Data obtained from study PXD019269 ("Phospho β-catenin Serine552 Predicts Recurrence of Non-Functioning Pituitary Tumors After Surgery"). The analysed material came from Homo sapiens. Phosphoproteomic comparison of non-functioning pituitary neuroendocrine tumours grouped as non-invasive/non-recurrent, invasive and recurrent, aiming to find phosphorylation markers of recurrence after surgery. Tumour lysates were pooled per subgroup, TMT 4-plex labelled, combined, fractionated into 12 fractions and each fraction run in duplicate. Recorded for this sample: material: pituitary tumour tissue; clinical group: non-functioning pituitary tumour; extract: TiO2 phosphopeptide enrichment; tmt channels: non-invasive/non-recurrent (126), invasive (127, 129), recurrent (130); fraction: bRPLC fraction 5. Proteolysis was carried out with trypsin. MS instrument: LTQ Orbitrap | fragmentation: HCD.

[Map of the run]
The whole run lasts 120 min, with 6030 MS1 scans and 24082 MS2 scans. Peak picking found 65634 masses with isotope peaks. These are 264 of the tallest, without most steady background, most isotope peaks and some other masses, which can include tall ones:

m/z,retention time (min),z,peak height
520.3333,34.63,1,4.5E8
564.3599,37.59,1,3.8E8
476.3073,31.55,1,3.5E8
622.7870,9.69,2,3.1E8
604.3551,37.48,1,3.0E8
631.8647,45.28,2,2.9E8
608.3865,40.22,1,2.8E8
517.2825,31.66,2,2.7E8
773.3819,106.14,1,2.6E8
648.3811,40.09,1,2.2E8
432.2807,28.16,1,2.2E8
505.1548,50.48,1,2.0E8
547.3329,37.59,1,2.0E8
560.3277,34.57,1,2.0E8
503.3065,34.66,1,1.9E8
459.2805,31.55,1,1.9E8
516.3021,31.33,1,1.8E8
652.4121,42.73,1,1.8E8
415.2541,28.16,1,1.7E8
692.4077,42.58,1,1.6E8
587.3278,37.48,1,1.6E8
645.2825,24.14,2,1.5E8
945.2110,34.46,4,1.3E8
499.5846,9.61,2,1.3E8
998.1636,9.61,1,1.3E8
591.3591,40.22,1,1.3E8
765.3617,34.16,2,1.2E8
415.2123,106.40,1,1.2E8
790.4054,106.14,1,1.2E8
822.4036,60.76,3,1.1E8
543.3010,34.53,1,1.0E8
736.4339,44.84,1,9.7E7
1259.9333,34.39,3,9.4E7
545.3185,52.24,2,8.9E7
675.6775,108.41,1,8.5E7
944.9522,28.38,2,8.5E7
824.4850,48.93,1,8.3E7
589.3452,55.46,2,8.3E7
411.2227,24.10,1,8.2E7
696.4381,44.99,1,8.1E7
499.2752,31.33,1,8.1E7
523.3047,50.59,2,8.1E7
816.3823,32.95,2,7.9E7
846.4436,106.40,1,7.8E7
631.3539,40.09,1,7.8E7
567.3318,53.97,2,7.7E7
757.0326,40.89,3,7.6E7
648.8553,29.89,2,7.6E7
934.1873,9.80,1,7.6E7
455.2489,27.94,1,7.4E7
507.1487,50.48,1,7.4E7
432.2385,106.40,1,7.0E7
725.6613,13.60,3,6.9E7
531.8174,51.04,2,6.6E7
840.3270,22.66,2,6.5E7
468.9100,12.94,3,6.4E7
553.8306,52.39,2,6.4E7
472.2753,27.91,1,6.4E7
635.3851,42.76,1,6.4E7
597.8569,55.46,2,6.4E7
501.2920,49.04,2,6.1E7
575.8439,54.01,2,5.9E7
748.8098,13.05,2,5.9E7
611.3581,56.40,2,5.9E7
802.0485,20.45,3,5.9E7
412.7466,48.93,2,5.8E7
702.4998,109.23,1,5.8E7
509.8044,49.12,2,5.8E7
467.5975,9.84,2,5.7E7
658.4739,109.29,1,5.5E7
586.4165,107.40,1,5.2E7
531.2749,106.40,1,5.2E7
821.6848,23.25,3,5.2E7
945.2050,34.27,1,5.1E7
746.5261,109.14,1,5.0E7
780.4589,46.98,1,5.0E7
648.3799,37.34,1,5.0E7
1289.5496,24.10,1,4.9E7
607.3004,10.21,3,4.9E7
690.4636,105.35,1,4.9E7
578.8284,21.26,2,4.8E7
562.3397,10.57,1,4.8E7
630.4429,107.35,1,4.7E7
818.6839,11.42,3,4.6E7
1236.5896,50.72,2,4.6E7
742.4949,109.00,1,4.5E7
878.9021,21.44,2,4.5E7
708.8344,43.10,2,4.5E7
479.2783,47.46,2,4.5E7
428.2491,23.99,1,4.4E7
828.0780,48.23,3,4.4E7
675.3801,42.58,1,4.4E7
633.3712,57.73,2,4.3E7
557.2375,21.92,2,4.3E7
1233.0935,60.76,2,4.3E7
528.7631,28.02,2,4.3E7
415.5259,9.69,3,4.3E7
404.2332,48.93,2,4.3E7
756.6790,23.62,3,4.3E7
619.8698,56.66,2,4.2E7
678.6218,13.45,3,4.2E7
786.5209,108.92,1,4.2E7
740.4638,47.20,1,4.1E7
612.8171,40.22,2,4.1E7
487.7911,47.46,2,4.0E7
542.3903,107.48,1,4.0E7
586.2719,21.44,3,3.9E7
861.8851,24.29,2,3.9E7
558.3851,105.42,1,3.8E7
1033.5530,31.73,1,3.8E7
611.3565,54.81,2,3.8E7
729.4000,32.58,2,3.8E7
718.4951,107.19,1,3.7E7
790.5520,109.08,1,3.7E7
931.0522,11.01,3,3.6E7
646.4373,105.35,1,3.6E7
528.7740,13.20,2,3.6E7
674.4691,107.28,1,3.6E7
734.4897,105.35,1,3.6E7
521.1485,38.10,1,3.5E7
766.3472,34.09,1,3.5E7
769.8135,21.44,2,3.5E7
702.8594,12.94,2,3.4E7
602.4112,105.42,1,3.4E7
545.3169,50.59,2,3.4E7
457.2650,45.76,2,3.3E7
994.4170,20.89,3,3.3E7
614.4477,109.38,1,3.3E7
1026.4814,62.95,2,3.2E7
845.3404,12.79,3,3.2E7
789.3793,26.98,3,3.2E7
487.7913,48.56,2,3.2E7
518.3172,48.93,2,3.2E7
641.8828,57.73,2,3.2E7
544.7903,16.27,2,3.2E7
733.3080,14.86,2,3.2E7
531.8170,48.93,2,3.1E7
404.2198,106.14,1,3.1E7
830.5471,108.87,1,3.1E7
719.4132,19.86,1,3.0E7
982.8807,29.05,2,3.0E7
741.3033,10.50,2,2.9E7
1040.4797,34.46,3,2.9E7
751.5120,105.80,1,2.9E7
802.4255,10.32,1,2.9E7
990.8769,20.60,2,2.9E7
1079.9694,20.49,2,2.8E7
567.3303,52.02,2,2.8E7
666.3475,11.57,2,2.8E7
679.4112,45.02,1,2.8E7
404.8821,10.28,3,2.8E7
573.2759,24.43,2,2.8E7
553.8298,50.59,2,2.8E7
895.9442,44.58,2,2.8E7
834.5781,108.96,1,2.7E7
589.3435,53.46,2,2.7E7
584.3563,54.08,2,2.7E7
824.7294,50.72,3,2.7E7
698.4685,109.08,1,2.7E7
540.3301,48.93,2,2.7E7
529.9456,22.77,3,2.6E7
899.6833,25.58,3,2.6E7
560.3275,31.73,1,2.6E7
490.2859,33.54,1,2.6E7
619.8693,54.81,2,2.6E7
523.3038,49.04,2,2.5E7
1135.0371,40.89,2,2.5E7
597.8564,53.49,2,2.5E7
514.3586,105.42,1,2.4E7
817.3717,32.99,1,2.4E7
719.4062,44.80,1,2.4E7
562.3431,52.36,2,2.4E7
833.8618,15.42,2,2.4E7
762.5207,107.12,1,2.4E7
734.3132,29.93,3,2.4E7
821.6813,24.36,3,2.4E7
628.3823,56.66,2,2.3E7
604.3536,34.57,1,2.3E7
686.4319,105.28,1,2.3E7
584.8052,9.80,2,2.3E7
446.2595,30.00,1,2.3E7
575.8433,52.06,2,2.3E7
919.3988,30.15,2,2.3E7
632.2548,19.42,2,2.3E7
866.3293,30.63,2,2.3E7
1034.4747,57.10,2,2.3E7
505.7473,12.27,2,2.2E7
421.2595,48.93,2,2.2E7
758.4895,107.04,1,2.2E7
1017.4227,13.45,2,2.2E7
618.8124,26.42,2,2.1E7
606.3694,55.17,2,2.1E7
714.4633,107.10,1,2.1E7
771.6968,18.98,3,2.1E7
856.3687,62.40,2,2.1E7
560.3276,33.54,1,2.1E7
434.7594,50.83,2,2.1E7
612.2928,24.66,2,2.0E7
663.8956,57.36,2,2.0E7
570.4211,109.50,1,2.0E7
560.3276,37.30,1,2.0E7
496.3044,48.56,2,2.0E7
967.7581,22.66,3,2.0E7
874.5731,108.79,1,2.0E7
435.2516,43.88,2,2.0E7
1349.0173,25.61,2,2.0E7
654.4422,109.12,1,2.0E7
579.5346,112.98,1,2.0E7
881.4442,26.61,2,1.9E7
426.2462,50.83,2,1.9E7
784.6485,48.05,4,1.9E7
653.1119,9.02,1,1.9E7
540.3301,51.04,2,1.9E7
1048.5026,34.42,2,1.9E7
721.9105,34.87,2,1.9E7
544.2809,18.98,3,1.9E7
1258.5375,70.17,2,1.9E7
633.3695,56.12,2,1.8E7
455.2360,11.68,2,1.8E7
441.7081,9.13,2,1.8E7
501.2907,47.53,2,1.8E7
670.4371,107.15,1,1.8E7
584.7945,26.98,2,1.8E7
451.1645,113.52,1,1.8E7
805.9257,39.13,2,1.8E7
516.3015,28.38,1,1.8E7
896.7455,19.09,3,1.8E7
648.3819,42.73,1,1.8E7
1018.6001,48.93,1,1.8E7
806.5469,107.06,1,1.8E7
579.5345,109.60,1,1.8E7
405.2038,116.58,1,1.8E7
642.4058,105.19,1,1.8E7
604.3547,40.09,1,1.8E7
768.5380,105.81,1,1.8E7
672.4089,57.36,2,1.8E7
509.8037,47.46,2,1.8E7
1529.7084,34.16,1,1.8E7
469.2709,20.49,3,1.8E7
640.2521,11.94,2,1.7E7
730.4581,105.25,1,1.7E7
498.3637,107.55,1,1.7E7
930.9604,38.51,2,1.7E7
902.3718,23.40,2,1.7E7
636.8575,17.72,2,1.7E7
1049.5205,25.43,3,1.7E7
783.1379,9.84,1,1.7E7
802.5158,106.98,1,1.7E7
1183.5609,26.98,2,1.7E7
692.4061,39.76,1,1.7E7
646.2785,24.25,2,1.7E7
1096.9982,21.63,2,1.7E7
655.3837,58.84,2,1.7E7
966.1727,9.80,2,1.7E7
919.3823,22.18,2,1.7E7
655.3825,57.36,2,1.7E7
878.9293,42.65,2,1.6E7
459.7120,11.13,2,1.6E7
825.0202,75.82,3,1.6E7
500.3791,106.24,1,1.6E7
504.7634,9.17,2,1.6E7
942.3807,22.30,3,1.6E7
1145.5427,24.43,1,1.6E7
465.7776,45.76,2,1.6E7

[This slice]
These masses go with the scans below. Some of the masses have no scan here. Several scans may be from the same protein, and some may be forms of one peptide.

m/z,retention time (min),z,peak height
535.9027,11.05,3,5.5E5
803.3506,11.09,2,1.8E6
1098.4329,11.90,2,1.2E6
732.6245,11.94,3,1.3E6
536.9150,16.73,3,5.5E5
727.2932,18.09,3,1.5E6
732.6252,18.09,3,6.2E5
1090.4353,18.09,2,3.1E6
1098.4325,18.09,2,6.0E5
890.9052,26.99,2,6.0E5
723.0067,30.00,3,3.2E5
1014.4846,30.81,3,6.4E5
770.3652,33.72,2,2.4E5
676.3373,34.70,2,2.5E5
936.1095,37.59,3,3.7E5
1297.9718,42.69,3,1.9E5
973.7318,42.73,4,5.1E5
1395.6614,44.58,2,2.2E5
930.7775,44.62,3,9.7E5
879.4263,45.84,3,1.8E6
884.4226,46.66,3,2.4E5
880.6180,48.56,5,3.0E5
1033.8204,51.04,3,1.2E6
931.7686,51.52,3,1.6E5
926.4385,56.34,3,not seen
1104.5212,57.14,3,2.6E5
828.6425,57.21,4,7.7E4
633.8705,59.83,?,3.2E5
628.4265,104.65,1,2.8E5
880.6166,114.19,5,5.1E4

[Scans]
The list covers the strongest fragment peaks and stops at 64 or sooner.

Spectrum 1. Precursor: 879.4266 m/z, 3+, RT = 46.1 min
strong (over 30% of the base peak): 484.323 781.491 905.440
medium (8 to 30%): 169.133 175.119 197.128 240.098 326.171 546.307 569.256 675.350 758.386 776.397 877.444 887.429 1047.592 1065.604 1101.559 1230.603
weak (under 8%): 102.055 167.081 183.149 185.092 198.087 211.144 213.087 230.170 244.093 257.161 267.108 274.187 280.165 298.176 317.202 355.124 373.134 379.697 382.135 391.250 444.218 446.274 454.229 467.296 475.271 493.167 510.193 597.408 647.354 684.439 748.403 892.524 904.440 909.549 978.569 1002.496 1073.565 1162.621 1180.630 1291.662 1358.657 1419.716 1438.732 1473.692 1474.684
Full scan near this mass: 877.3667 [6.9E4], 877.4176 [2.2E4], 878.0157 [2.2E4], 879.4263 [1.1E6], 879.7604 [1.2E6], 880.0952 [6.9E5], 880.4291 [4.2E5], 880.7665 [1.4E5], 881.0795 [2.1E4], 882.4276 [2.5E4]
Annotated peaks: 175.119 is y1 +R | 274.187 is y2 +V | 484.323 is y4 +PL | 597.408 is y5 +L | 684.439 is y6 +S | 781.491 is y7 +P | 391.250 is y7++ | 909.549 is y8 +Q | 317.202 is b1 +[+229.1629]-S | 475.271 is b3 +GT | 546.307 is b4 +A | 675.350 is b5 +E | 776.397 is b6 +T | 905.440 is b7 +E | 1002.496 is b8 +P | 1101.559 is b9 +V | 1230.603 is b10 +E | 1358.657 is b11 +Q | 1473.692 is b12 +D | 257.161 is y2-NH3 | 467.296 is y4-NH3 | 892.524 is y8-NH3 | 446.274 is y8-H2O++ | 978.569 is y9-H3PO4 | 1065.604 is y10-H3PO4 | 1180.630 is y11-H3PO4 | 758.386 is b6-H2O | 887.429 is b7-H2O | 647.354 is a5 | 748.403 is a6 | 877.444 is a7 | 1073.565 is a9 | 167.081 is PS-H2O internal | 169.133 is PV-CO internal | 183.149 is LP-CO internal | 185.092 is PS internal | 197.128 is PV internal | 211.144 is LP internal | 244.093 is QD internal | 280.165 is PSL-H2O internal | 298.176 is PSL internal | 326.171 is EPV internal | 355.124 is EQD-H2O internal | 373.134 is EQD internal | 454.229 is PVEQ internal | 569.256 is PVEQD internal | 102.055 is immonium E | 230.170 is tag ion | 1474.684 is b12 isotope
Top hit: [+229.1629]-SGTAETEPVEQDSS[+79.9663]QPSLPLVR, probability 0.85; else [+229.1629]-SGTAETEPVEQDS[+79.9663]SQPSLPLVR, probability 0.15
Positional isomers that this scan does not fully resolve.

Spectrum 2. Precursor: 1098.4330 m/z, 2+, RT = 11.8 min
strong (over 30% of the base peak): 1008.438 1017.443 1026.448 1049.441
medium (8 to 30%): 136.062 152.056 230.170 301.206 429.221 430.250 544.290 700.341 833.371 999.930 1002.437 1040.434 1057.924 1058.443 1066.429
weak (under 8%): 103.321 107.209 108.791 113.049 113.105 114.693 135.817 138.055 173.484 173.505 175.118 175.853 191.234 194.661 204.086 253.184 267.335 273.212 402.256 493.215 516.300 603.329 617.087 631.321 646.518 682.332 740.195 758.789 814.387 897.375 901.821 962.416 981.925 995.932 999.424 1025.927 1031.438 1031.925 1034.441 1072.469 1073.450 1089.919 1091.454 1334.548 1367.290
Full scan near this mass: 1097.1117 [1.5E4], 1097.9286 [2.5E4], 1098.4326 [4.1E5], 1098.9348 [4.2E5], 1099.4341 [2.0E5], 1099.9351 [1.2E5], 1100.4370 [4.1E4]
Annotated peaks: 175.118 is y1 +R | 493.215 is y4 +GNM[+15.9949] | 897.375 is y8 | 301.206 is b1 +[+229.1629]-A | 430.250 is b2 +E | 544.290 is b3 +N | 631.321 is b4 +S | 429.221 is y4-CH4SO | 833.371 is y8-CH4SO | 962.416 is y9-CH4SO | 1091.454 is y10-CH4SO | 1334.548 is y12-CH4SO | 700.341 is b5-H3PO4 | 814.387 is b6-H3PO4 | 1072.469 is b8-H3PO4 | 273.212 is a1 | 402.256 is a2 | 516.300 is a3 | 603.329 is a4 | 1049.441 is p-H3PO4++ | 1066.429 is p-CH4SO++ | 1089.919 is p-NH3++ | 230.170 is tag ion
Top hit: [+229.1629]-AENSS[+79.9663]NEEETSSEGNM[+15.9949]R, probability 0.95

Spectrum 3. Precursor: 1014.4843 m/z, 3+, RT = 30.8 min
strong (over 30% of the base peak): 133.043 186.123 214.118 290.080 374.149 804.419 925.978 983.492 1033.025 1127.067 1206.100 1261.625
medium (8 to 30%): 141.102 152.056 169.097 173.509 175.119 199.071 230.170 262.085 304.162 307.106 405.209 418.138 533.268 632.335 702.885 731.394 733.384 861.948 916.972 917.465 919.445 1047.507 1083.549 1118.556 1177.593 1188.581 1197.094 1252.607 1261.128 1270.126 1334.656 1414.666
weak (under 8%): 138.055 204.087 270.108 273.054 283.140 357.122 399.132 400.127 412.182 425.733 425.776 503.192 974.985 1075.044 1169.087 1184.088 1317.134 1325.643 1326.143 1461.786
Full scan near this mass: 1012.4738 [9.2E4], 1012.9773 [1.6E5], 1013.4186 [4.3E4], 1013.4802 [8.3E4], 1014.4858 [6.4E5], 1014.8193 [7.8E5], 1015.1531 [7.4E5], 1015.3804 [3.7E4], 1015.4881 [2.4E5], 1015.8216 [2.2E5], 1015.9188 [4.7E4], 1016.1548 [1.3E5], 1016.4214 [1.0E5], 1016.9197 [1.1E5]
Annotated peaks: 175.119 is y1 +R | 304.162 is y2 +E | 405.209 is y3 +T | 533.268 is y4 +Q | 632.335 is y5 +V | 733.384 is y6 +T | 804.419 is y7 +A | 919.445 is y8 +D | 1047.507 is y9 +Q | 702.885 is y10++ +K[+229.1629] | 1461.786 is y11 +G | 731.394 is y11++ | 861.948 is y13++ +NF | 925.978 is y14++ +Q | 983.492 is y15++ +D | 1033.025 is y16++ +V | 1083.549 is y17++ +T | 1127.067 is y18++ +S | 1177.593 is y19++ +T | 1206.100 is y20++ +G | 1270.126 is y21++ +Q | 1334.656 is y22++ +E | 1414.666 is y23++ +C[+57.0215] | 214.118 is b2 +NV | 374.149 is b3 +C[+57.0215] | 503.192 is b4 +E | 916.972 is y14-H2O++ | 917.465 is y14-NH3++ | 974.985 is y15-NH3++ | 1075.044 is y17-NH3++ | 1118.556 is y18-NH3++ | 1169.087 is y19-NH3++ | 1197.094 is y20-H2O++ | 1261.128 is y21-H2O++ | 1261.625 is y21-NH3++ | 1325.643 is y22-H2O++ | 1326.143 is y22-NH3++ | 357.122 is b3-NH3 | 186.123 is a2 | 262.085 is C[+57.0215]E-CO internal | 290.080 is C[+57.0215]E internal | 400.127 is C[+57.0215]EQ-H2O internal | 418.138 is C[+57.0215]EQ internal | 133.043 is immonium C(cam) | 230.170 is tag ion
Top hit: NVC[+57.0215]EQGTSTVDQNFGK[+229.1629]QDATVQTER, probability 0.99

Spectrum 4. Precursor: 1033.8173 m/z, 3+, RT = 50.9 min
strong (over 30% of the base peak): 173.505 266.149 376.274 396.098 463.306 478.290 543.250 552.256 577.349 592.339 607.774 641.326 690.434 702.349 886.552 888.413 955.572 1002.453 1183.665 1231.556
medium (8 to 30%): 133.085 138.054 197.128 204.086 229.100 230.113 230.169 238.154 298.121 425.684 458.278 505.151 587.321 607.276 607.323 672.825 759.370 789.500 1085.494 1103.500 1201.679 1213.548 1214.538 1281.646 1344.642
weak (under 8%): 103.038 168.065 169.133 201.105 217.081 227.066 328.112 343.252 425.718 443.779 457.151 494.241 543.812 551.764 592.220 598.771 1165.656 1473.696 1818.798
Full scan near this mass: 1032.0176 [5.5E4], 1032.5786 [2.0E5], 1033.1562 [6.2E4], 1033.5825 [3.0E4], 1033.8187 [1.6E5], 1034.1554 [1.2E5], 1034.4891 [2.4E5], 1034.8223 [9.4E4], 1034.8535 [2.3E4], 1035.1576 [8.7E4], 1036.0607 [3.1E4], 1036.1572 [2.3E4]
Annotated peaks: 376.274 is y1 +K[+229.1629] | 463.306 is y2 +S | 577.349 is y3 +N | 690.434 is y4 +L | 789.500 is y5 +V | 886.552 is y6 +P | 443.779 is y6++ | 1281.646 is y9 +PMS[+79.9663] | 641.326 is y9++ | 343.252 is b1 +[+229.1629]-I | 458.278 is b2 +D | 587.321 is b3 +E | 702.349 is b4 +D | 759.370 is b5 +G | 888.413 is b6 +E | 1002.453 is b7 +N | 1103.500 is b8 +T | 1231.556 is b9 +Q | 1344.642 is b10 +I | 1473.696 is b11 +E | 1818.798 is b14 +DTE | 955.572 is y7-H3PO4 | 478.290 is y7-H3PO4++ | 543.812 is y8-H3PO4++ | 1183.665 is y9-H3PO4 | 592.339 is y9-H3PO4++ | 1085.494 is b8-H2O | 1213.548 is b9-H2O | 1214.538 is b9-NH3 | 169.133 is PV-CO internal | 197.128 is PV internal | 201.105 is PM-CO internal | 217.081 is DT internal | 229.100 is PM internal | 230.113 is TQ internal | 396.098 is PMS[+79.9663] internal | 592.220 is PMS[+79.9663]PV internal | 230.169 is tag ion
Top hit: [+229.1629]-IDEDGENTQIEDTEPMS[+79.9663]PVLNSK[+229.1629], probability 0.99

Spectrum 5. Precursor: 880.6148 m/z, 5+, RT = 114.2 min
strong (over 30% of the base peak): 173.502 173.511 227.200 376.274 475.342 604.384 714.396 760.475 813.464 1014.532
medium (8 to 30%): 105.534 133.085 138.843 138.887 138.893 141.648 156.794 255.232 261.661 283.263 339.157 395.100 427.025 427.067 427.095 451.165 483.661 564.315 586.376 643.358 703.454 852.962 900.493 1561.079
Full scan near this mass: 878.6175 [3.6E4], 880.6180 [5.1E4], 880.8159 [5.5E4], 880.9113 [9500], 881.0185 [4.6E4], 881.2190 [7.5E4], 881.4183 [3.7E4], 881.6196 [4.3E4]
Annotated peaks: 376.274 is y1 +K[+229.1629] | 475.342 is y2 +V | 604.384 is y3 +E | 703.454 is y4 +V | 760.475 is y5 +G | 643.358 is b4 | 714.396 is b5 +A | 813.464 is b6 +V | 900.493 is b7 +S | 1014.532 is b8 +N | 586.376 is y3-H2O
Top hit: [+229.1629]-VQGEAVSNIQENTQT[+79.9663]PTVQEESEEEEVDETGVEVK[+229.1629], probability 0.40; else [+229.1629]-VQGEAVSNIQENTQTPTVQEES[+79.9663]EEEEVDETGVEVK[+229.1629], probability 0.20; else [+229.1629]-VQGEAVSNIQENT[+79.9663]QTPTVQEESEEEEVDETGVEVK[+229.1629], probability 0.10; else [+229.1629]-VQGEAVSNIQENTQTPT[+79.9663]VQEESEEEEVDETGVEVK[+229.1629], probability 0.10
Positional isomers that this scan does not fully resolve.

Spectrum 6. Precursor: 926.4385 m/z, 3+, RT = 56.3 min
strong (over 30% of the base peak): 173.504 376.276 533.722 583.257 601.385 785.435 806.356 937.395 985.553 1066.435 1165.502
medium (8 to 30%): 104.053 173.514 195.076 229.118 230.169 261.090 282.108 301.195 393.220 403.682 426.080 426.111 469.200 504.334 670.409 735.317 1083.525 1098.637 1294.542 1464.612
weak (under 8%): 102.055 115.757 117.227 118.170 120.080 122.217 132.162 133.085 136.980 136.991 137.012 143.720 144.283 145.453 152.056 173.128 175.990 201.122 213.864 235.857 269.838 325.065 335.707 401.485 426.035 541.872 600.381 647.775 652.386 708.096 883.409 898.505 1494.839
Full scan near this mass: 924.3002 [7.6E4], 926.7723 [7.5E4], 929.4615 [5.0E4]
Annotated peaks: 376.276 is y1 +K[+229.1629] | 504.334 is y2 +Q | 601.385 is y3 +P | 301.195 is y3++ | 883.409 is y5 +DS[+79.9663] | 1083.525 is y7 +SI | 735.317 is b4 | 806.356 is b5 +A | 937.395 is b6 +M | 1066.435 is b7 +E | 1165.502 is b8 +V | 1294.542 is b9 +E | 670.409 is y4-H3PO4 | 335.707 is y4-H3PO4++ | 785.435 is y5-H3PO4 | 393.220 is y5-H3PO4++ | 898.505 is y6-H3PO4 | 985.553 is y7-H3PO4 | 1098.637 is y8-H3PO4 | 1464.612 is b11-H2O | 173.128 is IS-CO internal | 201.122 is IS internal | 229.118 is EV internal | 261.090 is ME internal | 102.055 is immonium E | 104.053 is immonium M | 230.169 is tag ion
Top hit: [+229.1629]-EC[+57.0215]SEAMEVETSVISIDS[+79.9663]PQK[+229.1629], probability 0.99

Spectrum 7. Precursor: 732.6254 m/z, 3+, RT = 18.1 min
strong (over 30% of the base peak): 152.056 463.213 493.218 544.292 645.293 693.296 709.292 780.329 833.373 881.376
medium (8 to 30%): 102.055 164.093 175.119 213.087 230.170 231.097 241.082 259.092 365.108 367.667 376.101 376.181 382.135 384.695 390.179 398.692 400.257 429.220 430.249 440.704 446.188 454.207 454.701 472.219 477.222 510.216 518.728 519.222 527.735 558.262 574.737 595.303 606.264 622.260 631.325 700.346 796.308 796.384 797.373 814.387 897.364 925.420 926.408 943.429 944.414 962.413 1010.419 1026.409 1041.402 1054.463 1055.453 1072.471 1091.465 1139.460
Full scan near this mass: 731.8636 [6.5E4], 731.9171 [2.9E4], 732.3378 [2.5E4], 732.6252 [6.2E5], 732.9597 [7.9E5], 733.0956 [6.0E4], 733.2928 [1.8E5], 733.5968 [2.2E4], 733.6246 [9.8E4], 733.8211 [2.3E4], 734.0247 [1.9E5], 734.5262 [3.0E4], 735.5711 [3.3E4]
The same neutral mass as scan 2, in a different charge state, but 6 min later. Shared peaks include scan 2's b2, b3, b4, y1, y4 and y8.
Annotated peaks: 175.119 is y1 +R | 493.218 is y4 +GNM[+15.9949] | 622.260 is y5 +E | 709.292 is y6 +S | 897.364 is y8 +TS | 1026.409 is y9 +E | 430.249 is b2 +[+229.1629]-AE | 544.292 is b3 +N | 631.325 is b4 +S | 1041.402 is b7 +S[+79.9663]NE | 429.220 is y4-CH4SO | 558.262 is y5-CH4SO | 645.293 is y6-CH4SO | 833.373 is y8-CH4SO | 962.413 is y9-CH4SO | 1091.465 is y10-CH4SO | 700.346 is b5-H3PO4 | 814.387 is b6-H3PO4 | 943.429 is b7-H3PO4 | 1072.471 is b8-H3PO4 | 102.055 is immonium E | 230.170 is tag ion
Top hit: [+229.1629]-AENSS[+79.9663]NEEETSSEGNM[+15.9949]R, probability 0.95

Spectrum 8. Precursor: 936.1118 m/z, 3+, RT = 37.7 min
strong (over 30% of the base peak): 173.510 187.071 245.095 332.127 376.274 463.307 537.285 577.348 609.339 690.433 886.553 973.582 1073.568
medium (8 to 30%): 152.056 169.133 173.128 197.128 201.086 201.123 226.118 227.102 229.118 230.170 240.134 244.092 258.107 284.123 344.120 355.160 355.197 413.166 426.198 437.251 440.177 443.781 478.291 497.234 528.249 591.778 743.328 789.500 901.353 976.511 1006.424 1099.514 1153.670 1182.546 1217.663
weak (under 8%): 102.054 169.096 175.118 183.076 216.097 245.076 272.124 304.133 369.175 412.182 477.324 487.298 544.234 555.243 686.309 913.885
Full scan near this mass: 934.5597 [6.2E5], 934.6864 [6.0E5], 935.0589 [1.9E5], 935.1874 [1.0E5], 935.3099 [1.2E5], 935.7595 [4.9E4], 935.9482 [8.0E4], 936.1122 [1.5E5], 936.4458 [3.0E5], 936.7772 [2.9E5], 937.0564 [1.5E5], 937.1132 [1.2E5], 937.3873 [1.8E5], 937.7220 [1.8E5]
Relative to scan 4, the neutral mass is about 293.12 Da lighter. Recurring here: that scan's y1, y2, y3, y4, y5, y6 and y6++.
Annotated peaks: 376.274 is y1 +K[+229.1629] | 463.307 is y2 +S | 577.348 is y3 +N | 690.433 is y4 +L | 789.500 is y5 +V | 886.553 is y6 +P | 443.781 is y6++ | 973.582 is y7 +S | 487.298 is y7++ | 1217.663 is y9 +PM[+15.9949] | 609.339 is y9++ | 229.118 is b2 +ID | 478.291 is y7-H2O++ | 1153.670 is y9-CH4SO | 201.123 is a2 | 332.127 is PM[+15.9949]S internal | 528.249 is PM[+15.9949]SPV internal | 102.054 is immonium E | 230.170 is tag ion
Top hit: IDEDGENTQIEDTEPM[+15.9949]SPVLNSK[+229.1629], probability 0.70; else IDEDGENTQIEDTEP[+15.9949]MSPVLNSK[+229.1629], probability 0.15
Positional isomers that this scan does not fully resolve.

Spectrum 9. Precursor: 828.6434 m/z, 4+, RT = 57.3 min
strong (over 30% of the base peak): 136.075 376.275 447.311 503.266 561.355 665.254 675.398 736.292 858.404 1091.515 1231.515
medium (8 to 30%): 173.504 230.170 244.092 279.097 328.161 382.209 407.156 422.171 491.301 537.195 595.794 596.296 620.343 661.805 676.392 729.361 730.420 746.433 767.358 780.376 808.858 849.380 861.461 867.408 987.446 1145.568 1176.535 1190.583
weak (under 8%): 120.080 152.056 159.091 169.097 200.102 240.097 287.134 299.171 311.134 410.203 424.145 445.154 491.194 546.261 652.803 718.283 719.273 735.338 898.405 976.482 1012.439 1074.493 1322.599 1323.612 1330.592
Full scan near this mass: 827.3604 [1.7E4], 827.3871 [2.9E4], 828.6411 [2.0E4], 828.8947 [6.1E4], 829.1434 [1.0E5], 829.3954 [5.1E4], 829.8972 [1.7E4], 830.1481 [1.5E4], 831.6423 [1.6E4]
Annotated peaks: 376.275 is y1 +K[+229.1629] | 491.301 is y2 +D | 620.343 is y3 +E | 780.376 is y4 +C[+57.0215] | 867.408 is y5 +S | 1322.599 is y10 | 661.805 is y10++ | 735.338 is y11++ +F | 503.266 is b3 +[+229.1629]-GSE | 729.361 is b5 +PE | 858.404 is b6 +E | 987.446 is b7 +E | 1231.515 is b9 +ED | 1330.592 is b10 +V | 652.803 is y10-H2O++ | 287.134 is SQA internal | 120.080 is immonium F | 230.170 is tag ion | 1323.612 is y10 isotope
Top hit: [+229.1629]-GSEPEEEEDVSQAILFPATDASC[+57.0215]EDK[+229.1629], probability 0.99

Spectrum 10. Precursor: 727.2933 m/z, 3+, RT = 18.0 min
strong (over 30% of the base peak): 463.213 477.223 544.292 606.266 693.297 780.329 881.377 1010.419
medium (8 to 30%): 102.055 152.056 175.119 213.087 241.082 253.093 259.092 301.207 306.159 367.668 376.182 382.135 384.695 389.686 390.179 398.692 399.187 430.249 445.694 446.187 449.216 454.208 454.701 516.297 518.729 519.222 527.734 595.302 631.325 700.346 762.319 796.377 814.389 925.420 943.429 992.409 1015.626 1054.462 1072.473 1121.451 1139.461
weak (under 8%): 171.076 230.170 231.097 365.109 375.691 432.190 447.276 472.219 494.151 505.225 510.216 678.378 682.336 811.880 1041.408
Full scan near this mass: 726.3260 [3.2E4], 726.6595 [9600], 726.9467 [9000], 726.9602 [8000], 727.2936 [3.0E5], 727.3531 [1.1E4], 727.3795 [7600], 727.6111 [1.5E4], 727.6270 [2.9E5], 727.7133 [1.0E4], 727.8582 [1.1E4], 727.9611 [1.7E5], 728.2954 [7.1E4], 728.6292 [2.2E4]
Relative to scan 2, this peptide measures about 15.99 Da lighter. Shared peaks include scan 2's b1, b2, b3, b4 and y1. Moved by the same mass: scan 2's y4 to 477.223, y8 to 881.377.
Annotated peaks: 175.119 is y1 +R | 306.159 is y2 +M | 477.223 is y4 +GN | 606.266 is y5 +E | 693.297 is y6 +S | 780.329 is y7 +S | 881.377 is y8 +T | 1010.419 is y9 +E | 1139.461 is y10 +E | 301.207 is b1 +[+229.1629]-A | 430.249 is b2 +E | 544.292 is b3 +N | 631.325 is b4 +S | 1041.408 is b7 +S[+79.9663]NE | 762.319 is y7-H2O | 432.190 is y8-H2O++ | 992.409 is y9-H2O | 1121.451 is y10-H2O | 700.346 is b5-H3PO4 | 814.389 is b6-H3PO4 | 943.429 is b7-H3PO4 | 1072.473 is b8-H3PO4 | 516.297 is a3 | 213.087 is ET-H2O internal | 231.097 is ET internal | 241.082 is EE-H2O internal | 259.092 is EE internal | 102.055 is immonium E | 230.170 is tag ion
Top hit: [+229.1629]-AENSS[+79.9663]NEEETSSEGNMR, probability 0.95

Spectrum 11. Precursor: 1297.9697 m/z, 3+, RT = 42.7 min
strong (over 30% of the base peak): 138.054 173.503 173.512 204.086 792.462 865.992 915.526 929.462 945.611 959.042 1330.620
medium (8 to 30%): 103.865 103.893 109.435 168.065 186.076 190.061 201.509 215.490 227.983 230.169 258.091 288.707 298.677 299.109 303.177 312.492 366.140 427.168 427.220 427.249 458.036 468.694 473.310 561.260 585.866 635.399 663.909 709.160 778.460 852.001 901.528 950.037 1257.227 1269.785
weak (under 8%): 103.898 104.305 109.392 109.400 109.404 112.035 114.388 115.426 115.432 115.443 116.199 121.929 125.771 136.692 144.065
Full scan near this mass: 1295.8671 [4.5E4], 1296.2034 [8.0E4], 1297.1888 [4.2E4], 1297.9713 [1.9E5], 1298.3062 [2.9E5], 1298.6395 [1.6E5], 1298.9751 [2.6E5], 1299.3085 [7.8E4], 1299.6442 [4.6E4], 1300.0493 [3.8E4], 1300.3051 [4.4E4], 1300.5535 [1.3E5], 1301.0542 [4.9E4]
Annotated peaks: 303.177 is y2 +QR | 561.260 is y4 +EE | 929.462 is y8 | 1330.620 is y12 | 945.611 is b5 | 473.310 is b5++ | 585.866 is b8++ +PGA | 1269.785 is b9 +V | 635.399 is b9++ | 663.909 is b10++ +G | 792.462 is b13++ +AGE | 865.992 is b14++ +F | 915.526 is b15++ +V | 959.042 is b16++ +S | 950.037 is b16-H2O++ | 258.091 is PC[+57.0215] internal | 230.169 is tag ion
Top hit: [+229.1629]-SATVK[+229.1629]PGAVGAGEFVSPC[+57.0215]ESGDNTGEPSALEEQR, probability 0.90

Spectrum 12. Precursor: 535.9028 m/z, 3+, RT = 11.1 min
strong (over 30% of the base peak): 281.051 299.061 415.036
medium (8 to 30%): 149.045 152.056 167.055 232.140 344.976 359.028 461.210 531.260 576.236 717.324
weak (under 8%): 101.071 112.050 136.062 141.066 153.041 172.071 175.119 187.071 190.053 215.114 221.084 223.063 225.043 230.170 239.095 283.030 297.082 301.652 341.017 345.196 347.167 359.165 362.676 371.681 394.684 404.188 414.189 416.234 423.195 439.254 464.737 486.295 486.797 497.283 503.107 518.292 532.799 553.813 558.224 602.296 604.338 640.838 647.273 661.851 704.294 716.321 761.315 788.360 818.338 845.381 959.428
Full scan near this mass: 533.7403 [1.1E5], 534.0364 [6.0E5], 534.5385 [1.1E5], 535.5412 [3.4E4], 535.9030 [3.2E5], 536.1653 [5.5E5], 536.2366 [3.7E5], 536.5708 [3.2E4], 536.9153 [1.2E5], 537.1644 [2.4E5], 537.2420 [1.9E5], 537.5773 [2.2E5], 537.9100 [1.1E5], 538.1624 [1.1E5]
Annotated peaks: 175.119 is y1 +R | 232.140 is y2 +G | 347.167 is y3 +D | 404.188 is y4 +G | 461.210 is y5 +G | 576.236 is y6 +D | 647.273 is y7 +A | 704.294 is y8 +G | 761.315 is y9 +G | 818.338 is y10 +G | 345.196 is b1 +[+229.1629]-D | 416.234 is b2 +A | 531.260 is b3 +D | 602.296 is b4 +A | 717.324 is b5 +D | 788.360 is b6 +A | 845.381 is b7 +G | 959.428 is b9 +GG | 215.114 is y2-NH3 | 558.224 is y6-H2O | 172.071 is GGG internal | 230.170 is tag ion
Top hit: [+229.1629]-DADADAGGGADGGDGR, probability 0.99

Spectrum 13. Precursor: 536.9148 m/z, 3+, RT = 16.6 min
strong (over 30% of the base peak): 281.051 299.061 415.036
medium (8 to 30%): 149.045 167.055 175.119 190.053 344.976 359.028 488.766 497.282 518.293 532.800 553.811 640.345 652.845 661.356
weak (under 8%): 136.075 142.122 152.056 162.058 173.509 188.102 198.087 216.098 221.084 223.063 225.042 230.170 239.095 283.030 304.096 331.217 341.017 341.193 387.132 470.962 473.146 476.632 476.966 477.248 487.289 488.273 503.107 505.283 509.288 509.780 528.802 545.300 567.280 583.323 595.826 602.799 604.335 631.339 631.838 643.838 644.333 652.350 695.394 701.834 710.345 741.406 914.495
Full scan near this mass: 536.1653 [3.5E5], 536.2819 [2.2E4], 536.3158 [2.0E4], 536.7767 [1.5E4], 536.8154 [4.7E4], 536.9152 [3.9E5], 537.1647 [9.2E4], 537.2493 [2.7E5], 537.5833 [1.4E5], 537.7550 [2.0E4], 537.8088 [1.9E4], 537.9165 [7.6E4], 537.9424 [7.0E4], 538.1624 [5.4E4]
Annotated peaks: 175.119 is y1 +R | 331.217 is y2 +R | 567.280 is y9++ | 602.799 is y10++ +A | 710.345 is y12++ +NT | 190.053 is b1 +[+42.0106]-M[+15.9949] | 304.096 is b2 +N | 695.394 is y6-H3PO4 | 518.293 is y9-H3PO4++ | 553.811 is y10-H3PO4++ | 604.335 is y11-H3PO4++ | 661.356 is y12-H3PO4++ | 701.834 is y12-NH3++ | 387.132 is b3-H2O | 162.058 is a1 | 341.193 is PSR internal
Top hit: [+42.0106]-M[+15.9949]NTAPSRPS[+79.9663]PTRR, probability 0.65; else [+42.0106]-M[+15.9949]NTAPSRPSPT[+79.9663]RR, probability 0.25; else [+42.0106]-M[+15.9949]NTAPS[+79.9663]RPSPTRR, probability 0.05
Positional isomers that this scan does not fully resolve.

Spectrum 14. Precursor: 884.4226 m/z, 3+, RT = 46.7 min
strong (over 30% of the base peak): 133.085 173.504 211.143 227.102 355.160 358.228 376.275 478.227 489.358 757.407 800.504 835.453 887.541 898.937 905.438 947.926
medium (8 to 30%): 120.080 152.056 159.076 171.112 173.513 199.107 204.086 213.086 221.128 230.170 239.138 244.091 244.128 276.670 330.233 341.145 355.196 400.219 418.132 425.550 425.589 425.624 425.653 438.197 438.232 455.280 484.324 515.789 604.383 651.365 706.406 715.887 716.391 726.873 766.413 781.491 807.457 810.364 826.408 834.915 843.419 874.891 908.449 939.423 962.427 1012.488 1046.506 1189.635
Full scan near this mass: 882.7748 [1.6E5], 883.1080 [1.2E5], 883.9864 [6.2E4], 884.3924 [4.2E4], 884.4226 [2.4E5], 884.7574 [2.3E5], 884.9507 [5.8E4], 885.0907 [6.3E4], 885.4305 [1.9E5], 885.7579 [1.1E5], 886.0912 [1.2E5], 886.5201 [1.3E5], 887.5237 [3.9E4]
Annotated peaks: 757.407 is y7 | 358.228 is b2 +[+229.1629]-GA | 455.280 is b3 +P | 706.406 is b6 +PPG | 835.453 is b7 +E | 1189.635 is b11 | 947.926 is b17++ | 726.873 is b14-H3PO4++ | 810.364 is b15-H2O++ | 834.915 is b16-H3PO4++ | 874.891 is b16-H2O++ | 898.937 is b17-H3PO4++ | 939.423 is b17-NH3++ | 330.233 is a2 | 807.457 is a7 | 341.145 is GEPG internal | 355.160 is EQP internal | 355.196 is PGLS internal | 400.219 is QTGL internal | 438.197 is PGEPG internal | 478.227 is PPPGE internal | 230.170 is tag ion
Top hit: [+229.1629]-GAPPPGEPGLSHS[+79.9663]GSEQPEQTGLL, probability 0.60; else [+229.1629]-GAPPPGEPGLSHSGS[+79.9663]EQPEQTGLL, probability 0.20; else [+229.1629]-GAPPPGEPGLS[+79.9663]HSGSEQPEQTGLL, probability 0.05
Positional isomers that this scan does not fully resolve.

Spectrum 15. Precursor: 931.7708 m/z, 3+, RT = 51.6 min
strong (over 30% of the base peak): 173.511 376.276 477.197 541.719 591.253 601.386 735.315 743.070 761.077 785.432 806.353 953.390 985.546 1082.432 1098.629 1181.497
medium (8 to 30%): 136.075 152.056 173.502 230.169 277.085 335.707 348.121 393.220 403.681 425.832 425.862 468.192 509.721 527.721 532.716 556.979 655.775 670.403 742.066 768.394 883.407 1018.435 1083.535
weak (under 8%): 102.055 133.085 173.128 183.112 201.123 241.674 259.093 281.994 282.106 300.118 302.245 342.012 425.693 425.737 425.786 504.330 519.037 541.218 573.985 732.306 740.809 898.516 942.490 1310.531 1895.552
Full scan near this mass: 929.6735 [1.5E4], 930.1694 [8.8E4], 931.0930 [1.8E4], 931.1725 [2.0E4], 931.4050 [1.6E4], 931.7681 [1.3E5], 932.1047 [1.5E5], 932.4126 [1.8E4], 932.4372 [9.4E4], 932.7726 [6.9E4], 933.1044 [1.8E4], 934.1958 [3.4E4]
Against scan 6, the neutral mass is about 16.00 Da heavier. Recurring here: that scan's b4, b5, y1, y2, y3, y5 and y7. Moved by the same mass: that scan's b6 to 953.390, b7 to 1082.432, b8 to 1181.497, b9 to 1310.531.
Annotated peaks: 376.276 is y1 +K[+229.1629] | 504.330 is y2 +Q | 601.386 is y3 +P | 768.394 is y4 +S[+79.9663] | 883.407 is y5 +D | 1083.535 is y7 +SI | 735.315 is b4 | 806.353 is b5 +A | 953.390 is b6 +M[+15.9949] | 1082.432 is b7 +E | 1181.497 is b8 +V | 1310.531 is b9 +E | 670.403 is y4-H3PO4 | 335.707 is y4-H3PO4++ | 785.432 is y5-H3PO4 | 393.220 is y5-H3PO4++ | 898.516 is y6-H3PO4 | 985.546 is y7-H3PO4 | 1098.629 is y8-H3PO4 | 1018.435 is b7-CH4SO | 173.128 is IS-CO internal | 183.112 is IS-H2O internal | 201.123 is IS internal | 277.085 is M[+15.9949]E internal | 348.121 is EAM[+15.9949] internal | 102.055 is immonium E | 230.169 is tag ion
Top hit: [+229.1629]-EC[+57.0215]SEAM[+15.9949]EVETSVISIDS[+79.9663]PQK[+229.1629], probability 0.99

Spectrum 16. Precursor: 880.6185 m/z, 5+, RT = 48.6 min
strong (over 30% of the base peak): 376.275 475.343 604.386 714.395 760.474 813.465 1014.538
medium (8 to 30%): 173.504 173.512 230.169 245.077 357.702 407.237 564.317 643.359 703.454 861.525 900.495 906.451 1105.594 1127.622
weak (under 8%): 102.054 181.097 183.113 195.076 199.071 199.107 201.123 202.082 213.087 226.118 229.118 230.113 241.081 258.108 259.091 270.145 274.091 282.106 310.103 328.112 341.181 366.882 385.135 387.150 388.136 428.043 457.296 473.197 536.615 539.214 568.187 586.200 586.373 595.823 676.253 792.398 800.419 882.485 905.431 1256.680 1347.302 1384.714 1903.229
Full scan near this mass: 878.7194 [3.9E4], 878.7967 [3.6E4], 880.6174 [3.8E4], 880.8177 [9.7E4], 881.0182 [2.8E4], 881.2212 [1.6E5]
Annotated peaks: 376.275 is y1 +K[+229.1629] | 475.343 is y2 +V | 604.386 is y3 +E | 703.454 is y4 +V | 760.474 is y5 +G | 861.525 is y6 +T | 1105.594 is y8 +DE | 457.296 is b2 +[+229.1629]-VQ | 643.359 is b4 +GE | 714.395 is b5 +A | 813.465 is b6 +V | 900.495 is b7 +S | 1014.538 is b8 +N | 1127.622 is b9 +I | 1384.714 is b11 +QE | 586.373 is y3-H2O | 882.485 is b7-H2O | 181.097 is PT-H2O internal | 183.113 is TV-H2O internal | 199.107 is PT internal | 201.123 is TV internal | 202.082 is SN internal | 229.118 is EV internal | 230.113 is TQ internal | 241.081 is EE-H2O internal | 245.077 is DE internal | 258.108 is QE internal | 259.091 is EE internal | 387.150 is QEE internal | 388.136 is EEE internal | 473.197 is QENT internal | 102.054 is immonium E | 230.169 is tag ion
Top hit: [+229.1629]-VQGEAVSNIQENTQT[+79.9663]PTVQEESEEEEVDETGVEVK[+229.1629], probability 0.50; else [+229.1629]-VQGEAVSNIQENTQTPTVQEES[+79.9663]EEEEVDETGVEVK[+229.1629], probability 0.20; else [+229.1629]-VQGEAVSNIQENTQTPT[+79.9663]VQEESEEEEVDETGVEVK[+229.1629], probability 0.10; else [+229.1629]-VQGEAVSNIQENT[+79.9663]QTPTVQEESEEEEVDETGVEVK[+229.1629], probability 0.05
Positional isomers that this scan does not fully resolve.

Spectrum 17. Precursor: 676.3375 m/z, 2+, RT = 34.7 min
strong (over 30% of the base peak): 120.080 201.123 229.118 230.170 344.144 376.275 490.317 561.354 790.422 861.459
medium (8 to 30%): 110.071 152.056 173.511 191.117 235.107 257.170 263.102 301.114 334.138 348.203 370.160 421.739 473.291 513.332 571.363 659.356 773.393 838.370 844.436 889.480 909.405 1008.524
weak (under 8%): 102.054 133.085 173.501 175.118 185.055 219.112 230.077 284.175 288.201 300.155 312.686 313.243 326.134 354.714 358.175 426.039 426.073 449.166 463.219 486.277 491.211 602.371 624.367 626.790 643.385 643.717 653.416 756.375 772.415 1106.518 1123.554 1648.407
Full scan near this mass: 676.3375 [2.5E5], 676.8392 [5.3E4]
Annotated peaks: 376.275 is y1 +K[+229.1629] | 490.317 is y2 +N | 561.354 is y3 +A | 790.422 is y5 +ND | 861.459 is y6 +A | 1008.524 is y7 +F | 1123.554 is y8 +D | 229.118 is b2 +DL | 344.144 is b3 +D | 491.211 is b4 +F | 473.291 is y2-NH3 | 659.356 is y4-NH3 | 772.415 is y5-H2O | 773.393 is y5-NH3 | 844.436 is y6-NH3 | 1106.518 is y8-NH3 | 326.134 is b3-H2O | 201.123 is a2 | 463.219 is a4 | 191.117 is FA-CO internal | 219.112 is FA internal | 230.077 is ND internal | 235.107 is DF-CO internal | 263.102 is DF internal | 301.114 is AND internal | 334.138 is DFA internal | 120.080 is immonium F | 230.170 is tag ion
Top hit: DLDFANDANK[+229.1629], probability 0.99

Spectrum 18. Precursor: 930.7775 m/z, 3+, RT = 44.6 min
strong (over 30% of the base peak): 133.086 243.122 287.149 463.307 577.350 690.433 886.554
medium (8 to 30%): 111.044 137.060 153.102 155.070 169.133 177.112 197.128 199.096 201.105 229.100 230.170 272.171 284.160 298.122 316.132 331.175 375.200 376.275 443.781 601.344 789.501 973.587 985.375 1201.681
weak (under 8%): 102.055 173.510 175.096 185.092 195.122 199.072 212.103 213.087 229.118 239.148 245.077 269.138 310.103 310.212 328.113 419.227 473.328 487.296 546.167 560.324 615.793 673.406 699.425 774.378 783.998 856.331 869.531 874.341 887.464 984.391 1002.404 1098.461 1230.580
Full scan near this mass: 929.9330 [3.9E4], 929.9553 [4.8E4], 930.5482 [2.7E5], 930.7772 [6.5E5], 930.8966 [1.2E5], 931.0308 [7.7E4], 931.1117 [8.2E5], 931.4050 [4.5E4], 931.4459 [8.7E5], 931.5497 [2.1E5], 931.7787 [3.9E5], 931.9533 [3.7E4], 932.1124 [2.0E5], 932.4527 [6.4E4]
Against scan 4, the neutral mass is about 309.12 Da lighter. Shared peaks include that scan's y1, y2, y3, y4, y5, y6 and y6++.
Annotated peaks: 376.275 is y1 +K[+229.1629] | 463.307 is y2 +S | 577.350 is y3 +N | 690.433 is y4 +L | 789.501 is y5 +V | 886.554 is y6 +P | 443.781 is y6++ | 973.587 is y7 +S | 487.296 is y7++ | 1201.681 is y9 +PM | 601.344 is y9++ | 229.118 is b2 +ID | 874.341 is b8 | 1002.404 is b9 +Q | 560.324 is y3-NH3 | 673.406 is y4-NH3 | 869.531 is y6-NH3 | 856.331 is b8-H2O | 984.391 is b9-H2O | 985.375 is b9-NH3 | 1098.461 is b10-NH3 | 169.133 is PV-CO internal | 185.092 is SP internal | 197.128 is PV internal | 201.105 is PM-CO internal | 229.100 is PM internal | 245.077 is DE internal | 284.160 is SPV internal | 298.122 is PMS-H2O internal | 310.212 is PVL internal | 316.132 is PMS internal | 102.055 is immonium E | 230.170 is tag ion
Top hit: IDEDGENTQIEDTEPMSPVLNSK[+229.1629], probability 0.99

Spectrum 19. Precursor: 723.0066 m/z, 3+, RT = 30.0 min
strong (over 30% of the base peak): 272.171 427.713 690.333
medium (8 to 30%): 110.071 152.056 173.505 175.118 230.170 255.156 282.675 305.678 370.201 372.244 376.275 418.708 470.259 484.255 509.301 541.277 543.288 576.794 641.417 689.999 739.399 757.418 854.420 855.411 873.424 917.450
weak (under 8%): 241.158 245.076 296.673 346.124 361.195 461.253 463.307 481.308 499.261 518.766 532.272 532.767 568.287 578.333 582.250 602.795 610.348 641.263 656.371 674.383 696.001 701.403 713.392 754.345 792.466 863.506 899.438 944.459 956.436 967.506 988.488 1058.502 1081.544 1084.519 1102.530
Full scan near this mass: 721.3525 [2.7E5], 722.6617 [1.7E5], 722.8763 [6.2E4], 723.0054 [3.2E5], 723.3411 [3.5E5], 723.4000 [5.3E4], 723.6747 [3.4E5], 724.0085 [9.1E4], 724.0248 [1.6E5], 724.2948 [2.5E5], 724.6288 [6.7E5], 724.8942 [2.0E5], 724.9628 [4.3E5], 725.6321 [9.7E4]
Annotated peaks: 175.118 is y1 +R | 272.171 is y2 +P | 641.263 is y5 +TTS[+79.9663] | 754.345 is y6 +L | 372.244 is b2 +[+229.1629]-AA | 509.301 is b3 +H | 255.156 is b3++ | 610.348 is b4 +T | 305.678 is b4++ | 739.399 is b5 +E | 370.201 is b5++ | 854.420 is b6 +D | 427.713 is b6++ | 967.506 is b7 +I | 484.255 is b7++ | 1081.544 is b8 +N | 541.277 is b8++ | 576.794 is b9++ +A | 543.288 is y5-H3PO4 | 656.371 is y6-H3PO4 | 757.418 is y7-H3PO4 | 917.450 is y8-H3PO4 | 988.488 is y9-H3PO4 | 1102.530 is y10-H3PO4 | 296.673 is b4-H2O++ | 361.195 is b5-H2O++ | 418.708 is b6-H2O++ | 532.272 is b8-H2O++ | 532.767 is b8-NH3++ | 568.287 is b9-NH3++ | 899.438 is b15-H3PO4++ | 481.308 is a3 | 245.076 is ED internal | 346.124 is TED internal | 110.071 is immonium H | 230.170 is tag ion
Top hit: [+229.1629]-AAHTEDINAC[+57.0215]TLTTS[+79.9663]PR, probability 0.95

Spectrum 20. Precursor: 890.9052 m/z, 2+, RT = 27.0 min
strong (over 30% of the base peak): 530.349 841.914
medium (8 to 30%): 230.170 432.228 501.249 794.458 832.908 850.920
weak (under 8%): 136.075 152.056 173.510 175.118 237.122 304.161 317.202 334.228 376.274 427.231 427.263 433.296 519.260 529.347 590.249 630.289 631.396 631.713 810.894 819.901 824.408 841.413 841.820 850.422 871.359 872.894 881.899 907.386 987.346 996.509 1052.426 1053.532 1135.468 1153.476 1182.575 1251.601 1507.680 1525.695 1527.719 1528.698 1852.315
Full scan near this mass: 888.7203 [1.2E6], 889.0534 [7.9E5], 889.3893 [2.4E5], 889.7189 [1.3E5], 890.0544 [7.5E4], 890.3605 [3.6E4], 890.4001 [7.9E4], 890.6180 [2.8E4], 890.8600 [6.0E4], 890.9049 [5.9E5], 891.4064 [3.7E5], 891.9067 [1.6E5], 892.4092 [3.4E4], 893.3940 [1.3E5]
Annotated peaks: 376.274 is y1 +K[+229.1629] | 433.296 is y2 +G | 530.349 is y3 +P | 631.396 is y4 +T | 794.458 is y5 +Y | 996.509 is y7 +SD | 1053.532 is y8 +G | 1182.575 is y9 +E | 317.202 is b1 +[+229.1629]-S | 432.228 is b2 +D | 987.346 is b7 | 1251.601 is y10-H3PO4 | 501.249 is b3-H3PO4 | 630.289 is b4-H3PO4 | 1052.426 is b8-H3PO4 | 1153.476 is b9-H3PO4 | 841.914 is p-H3PO4++ | 881.899 is p-H2O++ | 136.075 is immonium Y | 230.170 is tag ion
Top hit: [+229.1629]-SDS[+79.9663]EGSDYTPGK[+229.1629], probability 0.99

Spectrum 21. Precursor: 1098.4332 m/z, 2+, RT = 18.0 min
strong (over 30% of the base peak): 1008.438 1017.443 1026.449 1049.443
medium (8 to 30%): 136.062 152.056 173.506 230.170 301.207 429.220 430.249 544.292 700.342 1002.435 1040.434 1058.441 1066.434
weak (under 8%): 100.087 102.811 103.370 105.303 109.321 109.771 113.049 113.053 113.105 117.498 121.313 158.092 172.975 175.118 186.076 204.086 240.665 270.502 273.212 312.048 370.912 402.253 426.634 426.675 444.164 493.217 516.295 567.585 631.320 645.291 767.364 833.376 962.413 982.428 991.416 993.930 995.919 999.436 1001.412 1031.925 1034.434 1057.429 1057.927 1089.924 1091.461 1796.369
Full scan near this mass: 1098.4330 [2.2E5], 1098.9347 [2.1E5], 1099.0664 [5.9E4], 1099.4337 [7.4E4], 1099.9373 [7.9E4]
Annotated peaks: 175.118 is y1 +R | 493.217 is y4 +GNM[+15.9949] | 301.207 is b1 +[+229.1629]-A | 430.249 is b2 +E | 544.292 is b3 +N | 631.320 is b4 +S | 158.092 is y1-NH3 | 429.220 is y4-CH4SO | 645.291 is y6-CH4SO | 833.376 is y8-CH4SO | 962.413 is y9-CH4SO | 1091.461 is y10-CH4SO | 700.342 is b5-H3PO4 | 273.212 is a1 | 402.253 is a2 | 516.295 is a3 | 1049.443 is p-H3PO4++ | 1066.434 is p-CH4SO++ | 1089.924 is p-NH3++ | 230.170 is tag ion
Top hit: [+229.1629]-AENSS[+79.9663]NEEETSSEGNM[+15.9949]R, probability 0.40; else [+229.1629]-AENSSNEEETS[+79.9663]SEGNM[+15.9949]R, probability 0.15; else [+229.1629]-AENSSNEEETSS[+79.9663]EGNM[+15.9949]R, probability 0.15; else [+229.1629]-AENSSNEEET[+79.9663]SSEGNM[+15.9949]R, probability 0.10
Positional isomers that this scan does not fully resolve.

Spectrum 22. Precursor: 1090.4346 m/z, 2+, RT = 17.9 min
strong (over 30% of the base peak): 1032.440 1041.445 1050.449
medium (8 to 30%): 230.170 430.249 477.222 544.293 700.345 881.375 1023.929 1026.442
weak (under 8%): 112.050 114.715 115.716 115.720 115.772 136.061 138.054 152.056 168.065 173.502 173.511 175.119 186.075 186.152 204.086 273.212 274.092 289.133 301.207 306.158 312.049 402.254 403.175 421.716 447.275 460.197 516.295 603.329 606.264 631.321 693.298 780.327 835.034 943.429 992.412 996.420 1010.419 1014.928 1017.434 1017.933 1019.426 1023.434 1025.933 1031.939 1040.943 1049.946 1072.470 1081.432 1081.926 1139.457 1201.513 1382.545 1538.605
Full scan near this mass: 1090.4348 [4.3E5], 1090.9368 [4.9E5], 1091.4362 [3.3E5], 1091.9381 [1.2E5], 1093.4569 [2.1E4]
The same neutral mass as scan 10, in a different charge state and at about the same time. Shared peaks include scan 10's y2, y4, y5, y6, y7, y8, y9 and y10.
Annotated peaks: 175.119 is y1 +R | 306.158 is y2 +M | 477.222 is y4 +GN | 606.264 is y5 +E | 693.298 is y6 +S | 780.327 is y7 +S | 881.375 is y8 +T | 1010.419 is y9 +E | 1139.457 is y10 +E | 1382.545 is y12 +NE | 301.207 is b1 +[+229.1629]-A | 430.249 is b2 +E | 544.293 is b3 +N | 631.321 is b4 +S | 289.133 is y2-NH3 | 403.175 is y3-NH3 | 460.197 is y4-NH3 | 992.412 is y9-H2O | 1538.605 is y14-H3PO4 | 700.345 is b5-H3PO4 | 943.429 is b7-H3PO4 | 1072.470 is b8-H3PO4 | 1201.513 is b9-H3PO4 | 273.212 is a1 | 402.254 is a2 | 516.295 is a3 | 603.329 is a4 | 1041.445 is p-H3PO4++ | 1081.432 is p-H2O++ | 1081.926 is p-NH3++ | 230.170 is tag ion
Top hit: [+229.1629]-AENSS[+79.9663]NEEETSSEGNMR, probability 0.95

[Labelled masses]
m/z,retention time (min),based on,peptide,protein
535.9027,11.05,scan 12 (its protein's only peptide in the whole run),[+229.1629]-DADADAGGGADGGDGR,LAGE3 (rests on one peptide)
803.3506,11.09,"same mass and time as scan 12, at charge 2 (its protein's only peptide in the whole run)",[+229.1629]-DADADAGGGADGGDGR,LAGE3 (rests on one peptide)
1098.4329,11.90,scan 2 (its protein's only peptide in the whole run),[+229.1629]-AENSS[+79.9663]NEEETSSEGNM[+15.9949]R,SPARCL1 (rests on one peptide)
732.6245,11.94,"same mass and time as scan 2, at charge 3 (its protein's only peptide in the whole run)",[+229.1629]-AENSS[+79.9663]NEEETSSEGNM[+15.9949]R,SPARCL1 (rests on one peptide)
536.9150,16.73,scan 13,[+42.0106]-M[+15.9949]NTAPSRPS[+79.9663]PTRR (site uncertain),NCOA5
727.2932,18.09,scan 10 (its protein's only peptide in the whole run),[+229.1629]-AENSS[+79.9663]NEEETSSEGNMR,SPARCL1 (rests on one peptide)
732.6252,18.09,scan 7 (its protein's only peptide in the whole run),[+229.1629]-AENSS[+79.9663]NEEETSSEGNM[+15.9949]R,SPARCL1 (rests on one peptide)
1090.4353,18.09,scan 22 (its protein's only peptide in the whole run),[+229.1629]-AENSS[+79.9663]NEEETSSEGNMR,SPARCL1 (rests on one peptide)
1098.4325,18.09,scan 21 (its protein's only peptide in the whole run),[+229.1629]-AENSS[+79.9663]NEEETSSEGNM[+15.9949]R (site uncertain),SPARCL1 (rests on one peptide)
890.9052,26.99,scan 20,[+229.1629]-SDS[+79.9663]EGSDYTPGK[+229.1629],CHD4
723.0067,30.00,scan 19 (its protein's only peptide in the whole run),[+229.1629]-AAHTEDINAC[+57.0215]TLTTS[+79.9663]PR,RAF1 (rests on one peptide)
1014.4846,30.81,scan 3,NVC[+57.0215]EQGTSTVDQNFGK[+229.1629]QDATVQTER,TP53BP1
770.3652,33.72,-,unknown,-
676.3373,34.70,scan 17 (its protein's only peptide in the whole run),DLDFANDANK[+229.1629],ITPR2 (rests on one peptide)
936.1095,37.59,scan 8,IDEDGENTQIEDTEPM[+15.9949]SPVLNSK[+229.1629] (site uncertain),TP53BP1
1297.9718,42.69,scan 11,[+229.1629]-SATVK[+229.1629]PGAVGAGEFVSPC[+57.0215]ESGDNTGEPSALEEQR,TP53BP1
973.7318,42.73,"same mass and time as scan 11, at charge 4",[+229.1629]-SATVK[+229.1629]PGAVGAGEFVSPC[+57.0215]ESGDNTGEPSALEEQR,TP53BP1
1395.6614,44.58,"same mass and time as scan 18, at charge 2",IDEDGENTQIEDTEPMSPVLNSK[+229.1629],TP53BP1
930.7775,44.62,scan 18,IDEDGENTQIEDTEPMSPVLNSK[+229.1629],TP53BP1
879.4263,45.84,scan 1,[+229.1629]-SGTAETEPVEQDSS[+79.9663]QPSLPLVR (site uncertain),TP53BP1
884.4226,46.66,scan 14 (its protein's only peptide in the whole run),[+229.1629]-GAPPPGEPGLSHS[+79.9663]GSEQPEQTGLL (site uncertain),BCAM (rests on one peptide)
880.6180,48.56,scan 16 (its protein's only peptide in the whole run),[+229.1629]-VQGEAVSNIQENTQT[+79.9663]PTVQEESEEEEVDETGVEVK[+229.1629] (site uncertain),NACA (rests on one peptide)
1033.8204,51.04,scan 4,[+229.1629]-IDEDGENTQIEDTEPMS[+79.9663]PVLNSK[+229.1629],TP53BP1
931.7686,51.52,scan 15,[+229.1629]-EC[+57.0215]SEAM[+15.9949]EVETSVISIDS[+79.9663]PQK[+229.1629],TP53BP1
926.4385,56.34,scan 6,[+229.1629]-EC[+57.0215]SEAMEVETSVISIDS[+79.9663]PQK[+229.1629],TP53BP1
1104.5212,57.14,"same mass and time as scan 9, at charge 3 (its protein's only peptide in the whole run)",[+229.1629]-GSEPEEEEDVSQAILFPATDASC[+57.0215]EDK[+229.1629],INHA (rests on one peptide)
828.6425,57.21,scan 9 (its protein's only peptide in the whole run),[+229.1629]-GSEPEEEEDVSQAILFPATDASC[+57.0215]EDK[+229.1629],INHA (rests on one peptide)
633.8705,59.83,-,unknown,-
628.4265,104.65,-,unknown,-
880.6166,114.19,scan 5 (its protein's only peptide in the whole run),[+229.1629]-VQGEAVSNIQENTQT[+79.9663]PTVQEESEEEEVDETGVEVK[+229.1629] (only a guess),"NACA, if the peptide is right (rests on one peptide)"

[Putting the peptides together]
- Scans 1, 3, 4, 6, 8, 11, 15 and 18: 5 peptides of TP53-binding protein 1 (TP53BP1, Q12888). These scans cover residues 536-558, 711-730, 818-839, 1176-1200 and 1686-1719 of its 1972 residues.